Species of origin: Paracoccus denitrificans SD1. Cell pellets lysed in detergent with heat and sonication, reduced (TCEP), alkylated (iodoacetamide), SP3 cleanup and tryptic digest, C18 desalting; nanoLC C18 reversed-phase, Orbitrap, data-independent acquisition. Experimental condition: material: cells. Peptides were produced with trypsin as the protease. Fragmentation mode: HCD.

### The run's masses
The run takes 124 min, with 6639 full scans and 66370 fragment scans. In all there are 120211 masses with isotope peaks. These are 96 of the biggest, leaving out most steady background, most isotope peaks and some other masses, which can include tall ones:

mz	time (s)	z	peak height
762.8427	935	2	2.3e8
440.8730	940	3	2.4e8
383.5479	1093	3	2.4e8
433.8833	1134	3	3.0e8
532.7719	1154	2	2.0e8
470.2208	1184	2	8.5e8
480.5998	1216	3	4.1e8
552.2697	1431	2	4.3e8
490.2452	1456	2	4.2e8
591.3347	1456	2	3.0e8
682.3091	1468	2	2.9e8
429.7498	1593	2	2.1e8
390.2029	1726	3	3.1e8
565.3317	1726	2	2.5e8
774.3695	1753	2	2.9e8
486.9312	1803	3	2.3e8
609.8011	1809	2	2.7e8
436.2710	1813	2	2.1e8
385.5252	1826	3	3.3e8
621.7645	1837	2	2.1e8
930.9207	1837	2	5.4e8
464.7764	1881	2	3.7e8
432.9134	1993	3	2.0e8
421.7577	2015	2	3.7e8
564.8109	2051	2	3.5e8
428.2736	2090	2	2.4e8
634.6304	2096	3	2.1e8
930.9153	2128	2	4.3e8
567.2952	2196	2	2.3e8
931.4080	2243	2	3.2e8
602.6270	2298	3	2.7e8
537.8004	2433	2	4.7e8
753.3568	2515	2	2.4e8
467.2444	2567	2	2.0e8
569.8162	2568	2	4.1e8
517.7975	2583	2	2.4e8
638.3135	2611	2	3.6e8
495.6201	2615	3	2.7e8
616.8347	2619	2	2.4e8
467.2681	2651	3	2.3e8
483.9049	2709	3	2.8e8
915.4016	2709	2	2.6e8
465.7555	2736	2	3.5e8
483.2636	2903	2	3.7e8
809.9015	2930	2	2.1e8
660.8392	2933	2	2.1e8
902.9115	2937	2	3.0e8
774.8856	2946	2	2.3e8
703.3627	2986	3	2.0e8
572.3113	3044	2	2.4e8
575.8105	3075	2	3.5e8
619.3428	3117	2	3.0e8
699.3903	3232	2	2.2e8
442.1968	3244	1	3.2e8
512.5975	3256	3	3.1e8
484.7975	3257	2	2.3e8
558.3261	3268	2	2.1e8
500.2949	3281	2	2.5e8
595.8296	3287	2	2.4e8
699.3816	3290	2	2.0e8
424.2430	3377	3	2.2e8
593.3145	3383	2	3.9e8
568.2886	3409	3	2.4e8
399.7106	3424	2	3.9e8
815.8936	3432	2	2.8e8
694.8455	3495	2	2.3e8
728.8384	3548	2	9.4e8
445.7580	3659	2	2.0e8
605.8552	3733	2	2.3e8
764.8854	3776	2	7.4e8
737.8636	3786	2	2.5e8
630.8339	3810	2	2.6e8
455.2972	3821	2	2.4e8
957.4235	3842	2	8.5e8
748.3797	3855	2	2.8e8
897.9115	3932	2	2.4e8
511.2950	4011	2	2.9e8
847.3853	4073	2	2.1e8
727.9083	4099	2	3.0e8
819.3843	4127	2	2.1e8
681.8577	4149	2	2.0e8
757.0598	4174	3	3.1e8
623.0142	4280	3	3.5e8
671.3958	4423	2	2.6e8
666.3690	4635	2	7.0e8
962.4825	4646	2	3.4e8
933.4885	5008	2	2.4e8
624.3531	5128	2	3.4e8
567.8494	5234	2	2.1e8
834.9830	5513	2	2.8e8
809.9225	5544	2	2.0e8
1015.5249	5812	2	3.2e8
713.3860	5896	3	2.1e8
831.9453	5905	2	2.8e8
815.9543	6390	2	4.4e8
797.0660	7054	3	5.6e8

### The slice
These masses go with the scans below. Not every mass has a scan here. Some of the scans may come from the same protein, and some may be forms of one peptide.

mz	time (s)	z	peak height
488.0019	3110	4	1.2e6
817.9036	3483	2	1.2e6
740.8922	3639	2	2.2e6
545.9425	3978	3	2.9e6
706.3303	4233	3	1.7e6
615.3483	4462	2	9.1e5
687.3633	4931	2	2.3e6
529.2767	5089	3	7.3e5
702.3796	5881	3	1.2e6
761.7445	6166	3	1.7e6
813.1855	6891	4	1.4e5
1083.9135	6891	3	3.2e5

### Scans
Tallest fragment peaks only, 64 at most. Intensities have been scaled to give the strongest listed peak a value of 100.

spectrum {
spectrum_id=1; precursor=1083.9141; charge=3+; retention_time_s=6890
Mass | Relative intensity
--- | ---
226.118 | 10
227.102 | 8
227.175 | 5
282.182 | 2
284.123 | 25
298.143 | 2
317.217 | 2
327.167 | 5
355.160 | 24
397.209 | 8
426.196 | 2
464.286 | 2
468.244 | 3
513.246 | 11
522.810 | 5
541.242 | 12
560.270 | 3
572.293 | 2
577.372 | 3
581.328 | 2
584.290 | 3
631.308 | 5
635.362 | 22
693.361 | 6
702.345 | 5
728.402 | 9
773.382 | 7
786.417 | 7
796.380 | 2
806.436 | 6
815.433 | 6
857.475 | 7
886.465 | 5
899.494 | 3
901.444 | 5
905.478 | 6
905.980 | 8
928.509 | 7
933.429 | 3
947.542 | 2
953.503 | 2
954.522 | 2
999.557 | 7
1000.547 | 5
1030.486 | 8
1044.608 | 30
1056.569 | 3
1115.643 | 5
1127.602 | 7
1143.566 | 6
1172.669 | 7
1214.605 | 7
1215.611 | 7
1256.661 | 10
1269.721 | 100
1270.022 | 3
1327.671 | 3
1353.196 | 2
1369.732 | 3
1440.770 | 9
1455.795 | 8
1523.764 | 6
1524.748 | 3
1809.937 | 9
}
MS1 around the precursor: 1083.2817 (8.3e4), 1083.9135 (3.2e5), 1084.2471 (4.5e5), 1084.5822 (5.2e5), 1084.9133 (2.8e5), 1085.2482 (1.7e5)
Proposed peptides:
1. ILPIADYAAAGAEIAPEGAWPGAPAEAVIFGLK (prob. 99%)
Explained peaks:
* 317.217 = y3 +GLK
* 464.286 = y4 +F
* 577.372 = y5 +I
* 1044.608 = y10
* 522.810 = y10++
* 1115.643 = y11 +A
* 1172.669 = y12 +G
* 1269.721 = y13 +P
* 635.362 = y13++
* 1455.795 = y14 +W
* 728.402 = y14++
* 1809.937 = y18
* 905.478 = y18++
* 227.175 = b2 +IL
* 857.475 = b8
* 928.509 = b9 +A
* 999.557 = b10 +A
* 1056.569 = b11 +G
* 1127.602 = b12 +A
* 1256.661 = b13 +E
* 1369.732 = b14 +I
* 1440.770 = b15 +A
* 226.118 = PGA internal
* 227.102 = PE internal
* 282.182 = PIA internal
* 284.123 = PEG internal
* 355.160 = APEG internal
* 397.209 = PIAD internal
* 468.244 = PAEAV internal
* 541.242 = PEGAW internal
* 560.270 = PIADY internal
* 581.328 = PAEAVI internal
* 631.308 = PIADYA internal
* 905.980 = y18++ isotope

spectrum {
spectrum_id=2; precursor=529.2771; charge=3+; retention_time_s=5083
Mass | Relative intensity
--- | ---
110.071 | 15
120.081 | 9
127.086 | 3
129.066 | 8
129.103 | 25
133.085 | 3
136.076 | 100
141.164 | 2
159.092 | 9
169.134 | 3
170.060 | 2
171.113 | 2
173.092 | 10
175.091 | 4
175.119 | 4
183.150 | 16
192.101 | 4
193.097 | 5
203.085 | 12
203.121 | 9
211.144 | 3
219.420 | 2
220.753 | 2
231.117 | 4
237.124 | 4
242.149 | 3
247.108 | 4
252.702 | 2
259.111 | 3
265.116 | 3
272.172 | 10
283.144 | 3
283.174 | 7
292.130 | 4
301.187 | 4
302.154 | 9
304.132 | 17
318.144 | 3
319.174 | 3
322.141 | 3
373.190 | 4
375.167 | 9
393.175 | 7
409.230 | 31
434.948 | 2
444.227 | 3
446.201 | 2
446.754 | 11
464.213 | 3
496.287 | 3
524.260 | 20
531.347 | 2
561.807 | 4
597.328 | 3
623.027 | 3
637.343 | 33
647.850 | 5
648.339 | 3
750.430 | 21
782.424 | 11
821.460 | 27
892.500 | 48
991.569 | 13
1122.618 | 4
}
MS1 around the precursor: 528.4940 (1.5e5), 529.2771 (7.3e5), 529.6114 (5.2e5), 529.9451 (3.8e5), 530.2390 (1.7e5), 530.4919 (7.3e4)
Proposed peptides:
1. AGYTAMVAAILDHPR (prob. 99%)
Explained peaks:
* 175.119 = y1 +R
* 272.172 = y2 +P
* 409.230 = y3 +H
* 524.260 = y4 +D
* 637.343 = y5 +L
* 319.174 = y5++
* 750.430 = y6 +I
* 821.460 = y7 +A
* 892.500 = y8 +A
* 446.754 = y8++
* 991.569 = y9 +V
* 496.287 = y9++
* 1122.618 = y10 +M
* 561.807 = y10++
* 597.328 = y11++ +A
* 647.850 = y12++ +T
* 129.066 = b2 +AG
* 292.130 = b3 +Y
* 393.175 = b4 +T
* 464.213 = b5 +A
* 375.167 = b4-H2O
* 446.201 = b5-H2O
* 171.113 = VA internal
* 173.092 = TA internal
* 175.091 = AM-CO internal
* 203.085 = AM internal
* 203.121 = MV-CO internal
* 231.117 = MV internal
* 237.124 = YT-CO internal
* 242.149 = VAA internal
* 247.108 = YT-H2O internal
* 265.116 = YT internal
* 302.154 = AMV internal
* 304.132 = TAM internal
* 322.141 = GYT internal
* 373.190 = AMVA internal
* 110.071 = imm H
* 136.076 = imm Y

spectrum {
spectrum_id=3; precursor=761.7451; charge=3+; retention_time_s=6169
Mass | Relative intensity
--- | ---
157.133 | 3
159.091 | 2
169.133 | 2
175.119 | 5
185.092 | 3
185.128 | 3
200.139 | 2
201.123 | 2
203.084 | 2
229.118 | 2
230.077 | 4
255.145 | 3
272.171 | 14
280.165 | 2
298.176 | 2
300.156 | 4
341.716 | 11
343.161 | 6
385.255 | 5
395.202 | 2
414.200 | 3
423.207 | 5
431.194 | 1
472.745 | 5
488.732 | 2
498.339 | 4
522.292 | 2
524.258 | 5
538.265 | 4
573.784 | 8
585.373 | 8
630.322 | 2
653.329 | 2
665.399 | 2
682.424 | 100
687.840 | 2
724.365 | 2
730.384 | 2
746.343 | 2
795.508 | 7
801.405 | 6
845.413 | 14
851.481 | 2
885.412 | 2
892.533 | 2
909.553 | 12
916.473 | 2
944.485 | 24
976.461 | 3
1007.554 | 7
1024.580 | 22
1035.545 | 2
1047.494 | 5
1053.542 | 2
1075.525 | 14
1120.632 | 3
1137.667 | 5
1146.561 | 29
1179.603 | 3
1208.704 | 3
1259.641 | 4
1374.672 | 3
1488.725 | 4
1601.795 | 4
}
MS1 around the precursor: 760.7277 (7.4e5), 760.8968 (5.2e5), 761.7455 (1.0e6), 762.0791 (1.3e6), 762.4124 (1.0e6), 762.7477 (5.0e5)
Proposed peptides:
1. VADHPPLDVMAIDNLPSLLPR (prob. 99%)
Explained peaks:
* 175.119 = y1 +R
* 272.171 = y2 +P
* 385.255 = y3 +L
* 498.339 = y4 +L
* 585.373 = y5 +S
* 682.424 = y6 +P
* 341.716 = y6++
* 795.508 = y7 +L
* 909.553 = y8 +N
* 1024.580 = y9 +D
* 1137.667 = y10 +I
* 1208.704 = y11 +A
* 730.384 = b7
* 845.413 = b8 +D
* 423.207 = b8++
* 944.485 = b9 +V
* 472.745 = b9++
* 1075.525 = b10 +M
* 538.265 = b10++
* 1146.561 = b11 +A
* 573.784 = b11++
* 1259.641 = b12 +I
* 630.322 = b12++
* 1374.672 = b13 +D
* 687.840 = b13++
* 1488.725 = b14 +N
* 1601.795 = b15 +L
* 801.405 = b15++
* 255.145 = y2-NH3
* 665.399 = y6-NH3
* 892.533 = y8-NH3
* 1007.554 = y9-NH3
* 1120.632 = y10-NH3
* 157.133 = AI-CO internal
* 185.092 = PS internal
* 185.128 = AI internal
* 201.123 = SL internal
* 203.084 = MA internal
* 229.118 = LD internal
* 230.077 = DN internal
* 280.165 = LPS-H2O internal
* 298.176 = LPS internal
* 300.156 = AID internal
* 343.161 = IDN internal
* 414.200 = AIDN internal
* 431.194 = MAID internal
* 522.292 = PPLDV internal
* 653.329 = PPLDVM internal

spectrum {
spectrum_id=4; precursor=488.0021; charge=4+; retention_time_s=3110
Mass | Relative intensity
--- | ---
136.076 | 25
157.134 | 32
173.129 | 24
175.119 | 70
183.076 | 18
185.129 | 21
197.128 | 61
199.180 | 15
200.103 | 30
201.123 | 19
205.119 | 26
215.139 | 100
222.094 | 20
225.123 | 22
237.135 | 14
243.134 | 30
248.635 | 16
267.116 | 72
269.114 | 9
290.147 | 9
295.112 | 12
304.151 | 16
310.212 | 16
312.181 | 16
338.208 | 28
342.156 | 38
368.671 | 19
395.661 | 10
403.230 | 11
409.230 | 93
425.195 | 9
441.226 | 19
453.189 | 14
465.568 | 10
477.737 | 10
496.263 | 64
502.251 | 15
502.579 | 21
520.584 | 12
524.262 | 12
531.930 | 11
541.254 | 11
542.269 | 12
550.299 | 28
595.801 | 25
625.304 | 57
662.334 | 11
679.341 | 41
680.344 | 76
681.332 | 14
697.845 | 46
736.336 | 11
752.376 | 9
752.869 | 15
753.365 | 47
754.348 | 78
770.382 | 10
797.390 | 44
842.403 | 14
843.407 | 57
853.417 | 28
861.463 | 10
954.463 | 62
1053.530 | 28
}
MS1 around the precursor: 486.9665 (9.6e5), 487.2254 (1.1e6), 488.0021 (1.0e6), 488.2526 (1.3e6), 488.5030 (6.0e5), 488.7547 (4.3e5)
Proposed peptides:
1. ELIAQGFHVTVEESPHR (prob. 99%)
Explained peaks:
* 175.119 = y1 +R
* 312.181 = y2 +H
* 409.230 = y3 +P
* 205.119 = y3++
* 496.263 = y4 +S
* 248.635 = y4++
* 625.304 = y5 +E
* 754.348 = y6 +E
* 853.417 = y7 +V
* 954.463 = y8 +T
* 477.737 = y8++
* 1053.530 = y9 +V
* 595.801 = y10++ +H
* 697.845 = y12++ +GF
* 465.568 = y12+++
* 797.390 = y14++ +AQ
* 531.930 = y14+++
* 243.134 = b2 +EL
* 304.151 = y5-H2O++
* 736.336 = y6-H2O
* 368.671 = y6-H2O++
* 752.869 = y13-H2O++
* 753.365 = y13-NH3++
* 225.123 = b2-H2O
* 338.208 = b3-H2O
* 215.139 = a2
* 157.134 = IA-CO internal
* 173.129 = VT-CO internal
* 185.129 = IA internal
* 200.103 = AQ internal
* 201.123 = VT internal
* 237.135 = HV internal
* 342.156 = GFH internal
* 441.226 = GFHV internal
Likely co-fragmented peptide: MYEFLDR (2+), giving y2 290.147, b2 295.112, y3 403.230, y4 550.299, y5 679.341, y6 842.403

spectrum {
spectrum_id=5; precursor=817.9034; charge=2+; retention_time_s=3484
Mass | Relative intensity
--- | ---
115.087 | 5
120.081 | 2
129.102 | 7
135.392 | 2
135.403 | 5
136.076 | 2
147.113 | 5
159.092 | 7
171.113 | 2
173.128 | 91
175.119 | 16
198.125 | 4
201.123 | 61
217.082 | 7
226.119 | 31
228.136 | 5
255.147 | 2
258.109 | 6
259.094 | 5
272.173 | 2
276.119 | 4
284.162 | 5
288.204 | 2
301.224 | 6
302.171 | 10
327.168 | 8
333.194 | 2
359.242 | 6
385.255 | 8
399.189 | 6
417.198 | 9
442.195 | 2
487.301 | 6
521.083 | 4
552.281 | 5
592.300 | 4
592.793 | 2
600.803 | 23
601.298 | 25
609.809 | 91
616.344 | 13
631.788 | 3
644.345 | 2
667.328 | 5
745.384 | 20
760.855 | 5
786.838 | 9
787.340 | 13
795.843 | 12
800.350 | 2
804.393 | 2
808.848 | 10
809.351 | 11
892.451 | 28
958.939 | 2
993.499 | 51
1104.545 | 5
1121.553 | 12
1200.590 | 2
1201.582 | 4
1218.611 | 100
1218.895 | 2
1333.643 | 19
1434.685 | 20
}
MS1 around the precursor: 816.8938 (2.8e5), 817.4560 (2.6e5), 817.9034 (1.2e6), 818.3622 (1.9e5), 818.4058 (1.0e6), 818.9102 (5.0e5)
Proposed peptides:
1. SITDPQTFEEQALR (prob. 99%)
Explained peaks:
* 175.119 = y1 +R
* 288.204 = y2 +L
* 359.242 = y3 +A
* 487.301 = y4 +Q
* 616.344 = y5 +E
* 745.384 = y6 +E
* 892.451 = y7 +F
* 993.499 = y8 +T
* 1121.553 = y9 +Q
* 1218.611 = y10 +P
* 609.809 = y10++
* 1333.643 = y11 +D
* 667.328 = y11++
* 1434.685 = y12 +T
* 201.123 = b2 +SI
* 302.171 = b3 +T
* 417.198 = b4 +D
* 552.281 = y9-H2O++
* 1200.590 = y10-H2O
* 1201.582 = y10-NH3
* 600.803 = y10-H2O++
* 601.298 = y10-NH3++
* 284.162 = b3-H2O
* 399.189 = b4-H2O
* 173.128 = a2
* 198.125 = PQ-CO internal
* 217.082 = TD internal
* 226.119 = PQ internal
* 258.109 = EQ internal
* 259.094 = EE internal
* 327.168 = PQT internal
* 442.195 = TDPQ internal
* 120.081 = imm F

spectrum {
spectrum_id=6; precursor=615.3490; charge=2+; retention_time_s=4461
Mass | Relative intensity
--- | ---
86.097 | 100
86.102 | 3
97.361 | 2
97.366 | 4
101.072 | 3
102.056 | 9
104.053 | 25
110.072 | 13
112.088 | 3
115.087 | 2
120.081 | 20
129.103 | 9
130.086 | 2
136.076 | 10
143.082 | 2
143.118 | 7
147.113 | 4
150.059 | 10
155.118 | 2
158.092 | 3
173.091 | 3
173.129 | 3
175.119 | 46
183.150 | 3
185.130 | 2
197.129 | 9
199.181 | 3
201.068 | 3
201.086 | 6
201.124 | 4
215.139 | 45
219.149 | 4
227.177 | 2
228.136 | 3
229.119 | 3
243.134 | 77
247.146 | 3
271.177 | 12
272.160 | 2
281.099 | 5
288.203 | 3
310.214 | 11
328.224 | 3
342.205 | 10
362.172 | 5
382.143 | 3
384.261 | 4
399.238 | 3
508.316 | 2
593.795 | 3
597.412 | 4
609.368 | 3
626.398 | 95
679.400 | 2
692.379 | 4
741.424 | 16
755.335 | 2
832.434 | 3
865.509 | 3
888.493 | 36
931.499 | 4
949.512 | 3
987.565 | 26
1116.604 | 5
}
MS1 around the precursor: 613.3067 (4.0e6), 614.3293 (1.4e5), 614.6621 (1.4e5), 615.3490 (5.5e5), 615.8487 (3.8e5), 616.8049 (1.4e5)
Proposed peptides:
1. IEVFDPILQR (prob. 95%)
2. IEVFDPIQLR (prob. 5%)
Two adjacent residues could be the other way round.
Explained peaks (first sequence):
* 175.119 = y1 +R
* 626.398 = y5
* 741.424 = y6 +D
* 888.493 = y7 +F
* 987.565 = y8 +V
* 1116.604 = y9 +E
* 243.134 = b2 +IE
* 342.205 = b3 +V
* 158.092 = y1-NH3
* 399.238 = y3-NH3
* 609.368 = y5-NH3
* 215.139 = a2
* 199.181 = IL-CO internal
* 201.124 = EV-CO internal
* 219.149 = VF-CO internal
* 227.177 = IL internal
* 229.119 = EV internal
* 247.146 = VF internal
* 362.172 = VFD internal
* 86.097 = imm L/I
* 101.072 = imm Q
* 102.056 = imm E
* 112.088 = imm R-NH3
* 120.081 = imm F

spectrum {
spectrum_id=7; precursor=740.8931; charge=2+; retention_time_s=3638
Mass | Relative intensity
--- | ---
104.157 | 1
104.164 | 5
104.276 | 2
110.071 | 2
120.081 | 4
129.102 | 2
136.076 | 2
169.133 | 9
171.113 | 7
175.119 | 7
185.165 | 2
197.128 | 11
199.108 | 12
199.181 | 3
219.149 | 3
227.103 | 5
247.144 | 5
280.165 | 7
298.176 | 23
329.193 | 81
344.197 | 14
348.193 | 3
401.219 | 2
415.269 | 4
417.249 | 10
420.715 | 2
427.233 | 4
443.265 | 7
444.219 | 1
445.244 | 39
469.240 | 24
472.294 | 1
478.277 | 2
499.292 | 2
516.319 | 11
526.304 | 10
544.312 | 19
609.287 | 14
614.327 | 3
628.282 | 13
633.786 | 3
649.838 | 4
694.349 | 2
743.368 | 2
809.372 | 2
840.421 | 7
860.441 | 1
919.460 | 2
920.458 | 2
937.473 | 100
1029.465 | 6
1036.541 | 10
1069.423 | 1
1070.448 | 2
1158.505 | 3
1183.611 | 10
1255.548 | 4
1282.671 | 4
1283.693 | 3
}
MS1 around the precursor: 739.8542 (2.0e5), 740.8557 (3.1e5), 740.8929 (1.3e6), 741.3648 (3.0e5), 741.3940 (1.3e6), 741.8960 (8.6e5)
Proposed peptides:
1. TPVFVPPEAVDPGR (prob. 99%)
Explained peaks:
* 175.119 = y1 +R
* 329.193 = y3 +PG
* 444.219 = y4 +D
* 614.327 = y6 +AV
* 743.368 = y7 +E
* 840.421 = y8 +P
* 420.715 = y8++
* 937.473 = y9 +P
* 469.240 = y9++
* 1036.541 = y10 +V
* 1183.611 = y11 +F
* 1282.671 = y12 +V
* 199.108 = b2 +TP
* 298.176 = b3 +V
* 445.244 = b4 +F
* 544.312 = b5 +V
* 919.460 = y9-H2O
* 280.165 = b3-H2O
* 427.233 = b4-H2O
* 526.304 = b5-H2O
* 171.113 = a2
* 417.249 = a4
* 516.319 = a5
* 169.133 = PV-CO internal
* 197.128 = PV internal
* 219.149 = VF-CO internal
* 227.103 = PE internal
* 247.144 = VF internal
* 344.197 = PVF internal
* 443.265 = PVFV internal
* 609.287 = PPEAVD internal
* 120.081 = imm F

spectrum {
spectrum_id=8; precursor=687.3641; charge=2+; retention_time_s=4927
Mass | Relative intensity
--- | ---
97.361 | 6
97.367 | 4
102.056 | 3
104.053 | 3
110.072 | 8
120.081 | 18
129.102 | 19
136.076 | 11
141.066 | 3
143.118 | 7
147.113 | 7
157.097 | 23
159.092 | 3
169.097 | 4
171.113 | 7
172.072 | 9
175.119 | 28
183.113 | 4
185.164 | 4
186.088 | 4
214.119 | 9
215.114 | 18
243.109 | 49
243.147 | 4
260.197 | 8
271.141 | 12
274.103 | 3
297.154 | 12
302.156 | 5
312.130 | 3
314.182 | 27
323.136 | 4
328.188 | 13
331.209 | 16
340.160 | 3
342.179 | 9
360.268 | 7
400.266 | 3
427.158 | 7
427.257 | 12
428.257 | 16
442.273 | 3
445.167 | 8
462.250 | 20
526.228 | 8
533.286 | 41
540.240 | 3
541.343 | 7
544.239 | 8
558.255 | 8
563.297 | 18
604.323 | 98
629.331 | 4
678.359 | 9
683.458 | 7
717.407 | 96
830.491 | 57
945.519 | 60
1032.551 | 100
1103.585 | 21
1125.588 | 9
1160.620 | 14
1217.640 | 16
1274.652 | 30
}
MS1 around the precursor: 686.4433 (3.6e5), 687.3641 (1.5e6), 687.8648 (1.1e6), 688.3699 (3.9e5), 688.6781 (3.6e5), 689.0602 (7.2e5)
Proposed peptides:
1. VGGGASDLLAAMGVR (prob. 99%)
Explained peaks:
* 175.119 = y1 +R
* 331.209 = y3 +GV
* 462.250 = y4 +M
* 533.286 = y5 +A
* 604.323 = y6 +A
* 717.407 = y7 +L
* 830.491 = y8 +L
* 945.519 = y9 +D
* 1032.551 = y10 +S
* 1103.585 = y11 +A
* 1160.620 = y12 +G
* 1217.640 = y13 +G
* 1274.652 = y14 +G
* 157.097 = b2 +VG
* 214.119 = b3 +G
* 271.141 = b4 +G
* 342.179 = b5 +A
* 544.239 = b7 +SD
* 314.182 = y3-NH3
* 526.228 = b7-H2O
* 129.102 = a2
* 243.147 = a4
* 678.359 = precursor-H2O++
* 172.072 = GGG internal
* 186.088 = GGA internal
* 243.109 = GGGA internal
* 274.103 = ASD internal
* 104.053 = imm M

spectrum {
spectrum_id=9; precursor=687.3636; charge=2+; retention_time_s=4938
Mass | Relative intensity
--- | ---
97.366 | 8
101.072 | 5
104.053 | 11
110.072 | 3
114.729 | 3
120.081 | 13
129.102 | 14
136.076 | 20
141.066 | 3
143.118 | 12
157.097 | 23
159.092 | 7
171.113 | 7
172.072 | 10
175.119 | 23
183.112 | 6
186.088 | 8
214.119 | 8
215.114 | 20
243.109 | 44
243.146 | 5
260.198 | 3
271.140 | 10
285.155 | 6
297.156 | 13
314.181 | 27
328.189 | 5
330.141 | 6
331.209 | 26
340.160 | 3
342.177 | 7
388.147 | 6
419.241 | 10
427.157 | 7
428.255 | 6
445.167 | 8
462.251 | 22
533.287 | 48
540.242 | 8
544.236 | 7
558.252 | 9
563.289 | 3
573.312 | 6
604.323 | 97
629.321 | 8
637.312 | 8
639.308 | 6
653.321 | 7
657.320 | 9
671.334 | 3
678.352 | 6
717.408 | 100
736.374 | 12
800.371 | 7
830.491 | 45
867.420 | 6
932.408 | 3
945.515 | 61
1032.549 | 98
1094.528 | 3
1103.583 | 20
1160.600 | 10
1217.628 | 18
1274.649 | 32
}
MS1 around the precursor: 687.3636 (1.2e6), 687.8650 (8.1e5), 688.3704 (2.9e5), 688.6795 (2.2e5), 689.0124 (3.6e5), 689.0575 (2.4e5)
The same precursor as scan 8 and at about the same time. Shared peaks include scan 8's y7, y8, y9, y10, y11, y12, y13 and y14.
Proposed peptides:
1. VGGGASDLLAAMGVR (prob. 99%)
Explained peaks:
* 175.119 = y1 +R
* 331.209 = y3 +GV
* 462.251 = y4 +M
* 533.287 = y5 +A
* 604.323 = y6 +A
* 717.408 = y7 +L
* 830.491 = y8 +L
* 945.515 = y9 +D
* 1032.549 = y10 +S
* 1103.583 = y11 +A
* 1160.600 = y12 +G
* 1217.628 = y13 +G
* 1274.649 = y14 +G
* 157.097 = b2 +VG
* 214.119 = b3 +G
* 271.140 = b4 +G
* 342.177 = b5 +A
* 544.236 = b7 +SD
* 657.320 = b8 +L
* 314.181 = y3-NH3
* 629.321 = y14-NH3++
* 639.308 = b8-H2O
* 129.102 = a2
* 243.146 = a4
* 678.352 = precursor-H2O++
* 172.072 = GGG internal
* 186.088 = GGA internal
* 243.109 = GGGA internal
* 104.053 = imm M

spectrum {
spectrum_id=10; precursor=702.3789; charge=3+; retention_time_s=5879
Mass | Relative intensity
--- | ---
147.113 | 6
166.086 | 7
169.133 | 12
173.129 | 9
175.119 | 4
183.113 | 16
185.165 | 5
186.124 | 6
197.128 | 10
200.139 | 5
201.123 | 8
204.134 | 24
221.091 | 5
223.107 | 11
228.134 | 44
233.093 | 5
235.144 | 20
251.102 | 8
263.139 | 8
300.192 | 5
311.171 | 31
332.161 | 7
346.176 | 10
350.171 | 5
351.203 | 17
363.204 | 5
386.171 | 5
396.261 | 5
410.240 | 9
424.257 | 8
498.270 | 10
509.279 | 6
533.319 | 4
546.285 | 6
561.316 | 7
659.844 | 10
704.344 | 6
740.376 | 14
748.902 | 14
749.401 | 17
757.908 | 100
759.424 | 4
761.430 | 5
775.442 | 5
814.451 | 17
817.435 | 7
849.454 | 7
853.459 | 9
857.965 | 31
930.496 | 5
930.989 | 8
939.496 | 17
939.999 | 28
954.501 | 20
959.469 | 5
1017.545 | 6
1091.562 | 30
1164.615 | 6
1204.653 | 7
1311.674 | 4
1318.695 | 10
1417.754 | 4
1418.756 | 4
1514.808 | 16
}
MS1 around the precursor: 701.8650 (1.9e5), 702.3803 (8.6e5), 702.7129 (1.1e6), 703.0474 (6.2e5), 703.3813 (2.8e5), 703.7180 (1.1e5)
Proposed peptides:
1. GAVYSLPVNLHTINQFFGK (prob. 99%)
Explained peaks:
* 147.113 = y1 +K
* 204.134 = y2 +G
* 351.203 = y3 +F
* 498.270 = y4 +F
* 740.376 = y6 +NQ
* 853.459 = y7 +I
* 954.501 = y8 +T
* 1091.562 = y9 +H
* 546.285 = y9++
* 1204.653 = y10 +L
* 1318.695 = y11 +N
* 659.844 = y11++
* 1417.754 = y12 +V
* 1514.808 = y13 +P
* 757.908 = y13++
* 814.451 = y14++ +L
* 857.965 = y15++ +S
* 939.496 = y16++ +Y
* 228.134 = b3 +GAV
* 186.124 = y2-H2O
* 748.902 = y13-H2O++
* 749.401 = y13-NH3++
* 849.454 = y15-NH3++
* 930.496 = y16-H2O++
* 930.989 = y16-NH3++
* 200.139 = a3
* 169.133 = PV-CO internal
* 173.129 = SL-CO internal
* 183.113 = SL-H2O internal
* 197.128 = PV internal
* 201.123 = SL internal
* 223.107 = YS-CO internal
* 233.093 = YS-H2O internal
* 235.144 = VY-CO internal
* 251.102 = YS internal
* 263.139 = VY internal
* 311.171 = PVN internal
* 332.161 = VYS-H2O internal
* 350.171 = VYS internal
* 424.257 = LPVN internal
* 561.316 = PVNLH internal
* 939.999 = y16++ isotope
* 1418.756 = y12 isotope

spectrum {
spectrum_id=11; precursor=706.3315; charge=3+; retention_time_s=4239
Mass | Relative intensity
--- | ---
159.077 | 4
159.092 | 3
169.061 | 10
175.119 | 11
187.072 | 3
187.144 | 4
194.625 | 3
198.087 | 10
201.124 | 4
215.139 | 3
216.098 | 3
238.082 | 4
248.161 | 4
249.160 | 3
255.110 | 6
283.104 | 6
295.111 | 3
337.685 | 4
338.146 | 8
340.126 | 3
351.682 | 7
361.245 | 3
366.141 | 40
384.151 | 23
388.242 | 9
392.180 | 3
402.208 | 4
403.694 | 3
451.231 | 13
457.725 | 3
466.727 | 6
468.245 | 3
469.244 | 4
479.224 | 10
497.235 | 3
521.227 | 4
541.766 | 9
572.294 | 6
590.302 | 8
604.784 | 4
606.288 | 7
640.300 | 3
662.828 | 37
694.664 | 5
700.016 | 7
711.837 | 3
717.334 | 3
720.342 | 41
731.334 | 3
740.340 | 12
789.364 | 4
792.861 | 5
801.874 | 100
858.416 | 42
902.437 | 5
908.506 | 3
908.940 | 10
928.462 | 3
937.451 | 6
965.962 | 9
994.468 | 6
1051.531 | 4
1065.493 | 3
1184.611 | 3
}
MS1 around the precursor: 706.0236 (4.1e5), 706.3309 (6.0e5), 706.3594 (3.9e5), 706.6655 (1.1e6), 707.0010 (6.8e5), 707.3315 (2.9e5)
Proposed peptides:
1. EGGGTLYDLEYLTDSDGRR (prob. 99%)
Explained peaks:
* 175.119 = y1 +R
* 388.242 = y3 +GR
* 194.625 = y3++
* 590.302 = y5 +SD
* 403.694 = y7++ +TD
* 541.766 = y9++ +YL
* 606.288 = y10++ +E
* 662.828 = y11++ +L
* 720.342 = y12++ +D
* 801.874 = y13++ +Y
* 858.416 = y14++ +L
* 908.940 = y15++ +T
* 937.451 = y16++ +G
* 965.962 = y17++ +G
* 994.468 = y18++ +G
* 187.072 = b2 +EG
* 572.294 = y5-H2O
* 902.437 = y8-NH3
* 451.231 = y8-H2O++
* 1065.493 = y9-NH3
* 169.061 = b2-H2O
* 283.104 = b4-H2O
* 384.151 = b5-H2O
* 497.235 = b6-H2O
* 159.077 = a2
* 216.098 = a3
* 187.144 = TL-CO internal
* 215.139 = TL internal
* 392.180 = LYD internal
* 521.227 = YDLE internal

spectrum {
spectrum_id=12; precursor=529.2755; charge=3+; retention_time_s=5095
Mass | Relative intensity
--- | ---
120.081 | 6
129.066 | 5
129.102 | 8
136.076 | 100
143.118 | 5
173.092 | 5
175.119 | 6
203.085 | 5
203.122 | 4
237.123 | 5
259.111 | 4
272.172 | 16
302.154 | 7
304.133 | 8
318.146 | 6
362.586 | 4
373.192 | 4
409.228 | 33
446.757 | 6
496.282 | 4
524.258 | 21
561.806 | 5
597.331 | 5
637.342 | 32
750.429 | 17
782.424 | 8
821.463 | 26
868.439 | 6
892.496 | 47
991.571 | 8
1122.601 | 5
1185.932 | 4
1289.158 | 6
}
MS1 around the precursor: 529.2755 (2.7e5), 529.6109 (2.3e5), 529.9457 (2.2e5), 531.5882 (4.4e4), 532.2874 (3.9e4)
Same precursor as scan 2 and at about the same time. Recurring here: that scan's y7, y8, y8++, y9, y9++, y10, y10++ and y11++.
Proposed peptides:
1. AGYTAMVAAILDHPR (prob. 99%)
Explained peaks:
* 175.119 = y1 +R
* 272.172 = y2 +P
* 409.228 = y3 +H
* 524.258 = y4 +D
* 637.342 = y5 +L
* 750.429 = y6 +I
* 821.463 = y7 +A
* 892.496 = y8 +A
* 446.757 = y8++
* 991.571 = y9 +V
* 496.282 = y9++
* 1122.601 = y10 +M
* 561.806 = y10++
* 597.331 = y11++ +A
* 129.066 = b2 +AG
* 173.092 = TA internal
* 203.085 = AM internal
* 302.154 = AMV internal
* 304.133 = TAM internal
* 373.192 = AMVA internal
* 136.076 = imm Y

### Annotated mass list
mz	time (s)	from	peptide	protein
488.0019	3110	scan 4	ELIAQGFHVTVEESPHR	Saccharopine dehydrogenase [NAD(+), L-lysine-forming] (A1B5J9)
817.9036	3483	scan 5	SITDPQTFEEQALR	UDP-galactopyranose mutase (A1BC59)
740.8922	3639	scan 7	TPVFVPPEAVDPGR	Saccharopine dehydrogenase [NAD(+), L-lysine-forming] (A1B5J9)
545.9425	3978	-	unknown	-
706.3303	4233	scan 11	EGGGTLYDLEYLTDSDGRR	Saccharopine dehydrogenase [NAD(+), L-lysine-forming] (A1B5J9)
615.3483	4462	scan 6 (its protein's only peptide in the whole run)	IEVFDPILQR	Uncharacterized protein (A1AZD5) (rests on one peptide)
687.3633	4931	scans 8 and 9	VGGGASDLLAAMGVR	Saccharopine dehydrogenase [NAD(+), L-lysine-forming] (A1B5J9)
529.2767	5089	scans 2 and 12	AGYTAMVAAILDHPR	UDP-galactopyranose mutase (A1BC59)
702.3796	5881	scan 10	GAVYSLPVNLHTINQFFGK	UDP-galactopyranose mutase (A1BC59)
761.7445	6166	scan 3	VADHPPLDVMAIDNLPSLLPR	Saccharopine dehydrogenase [NAD(+), L-lysine-forming] (A1B5J9)
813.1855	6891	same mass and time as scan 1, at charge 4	ILPIADYAAAGAEIAPEGAWPGAPAEAVIFGLK	Saccharopine dehydrogenase [NAD(+), L-lysine-forming] (A1B5J9)
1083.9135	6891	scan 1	ILPIADYAAAGAEIAPEGAWPGAPAEAVIFGLK	Saccharopine dehydrogenase [NAD(+), L-lysine-forming] (A1B5J9)

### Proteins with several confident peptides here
- Scans 1, 3, 4, 7, 8, 9 and 11: 6 peptides of Saccharopine dehydrogenase [NAD(+), L-lysine-forming] (Pden_2709, A1B5J9). These scans cover residues 26-75, 110-128, 196-210, 244-257 and 292-312 of its 351 residues.
- Scans 2, 5, 10 and 12: 3 peptides of UDP-galactopyranose mutase (Pden_5043, A1BC59). These scans cover residues 89-107, 125-138 and 193-207 of its 381 residues.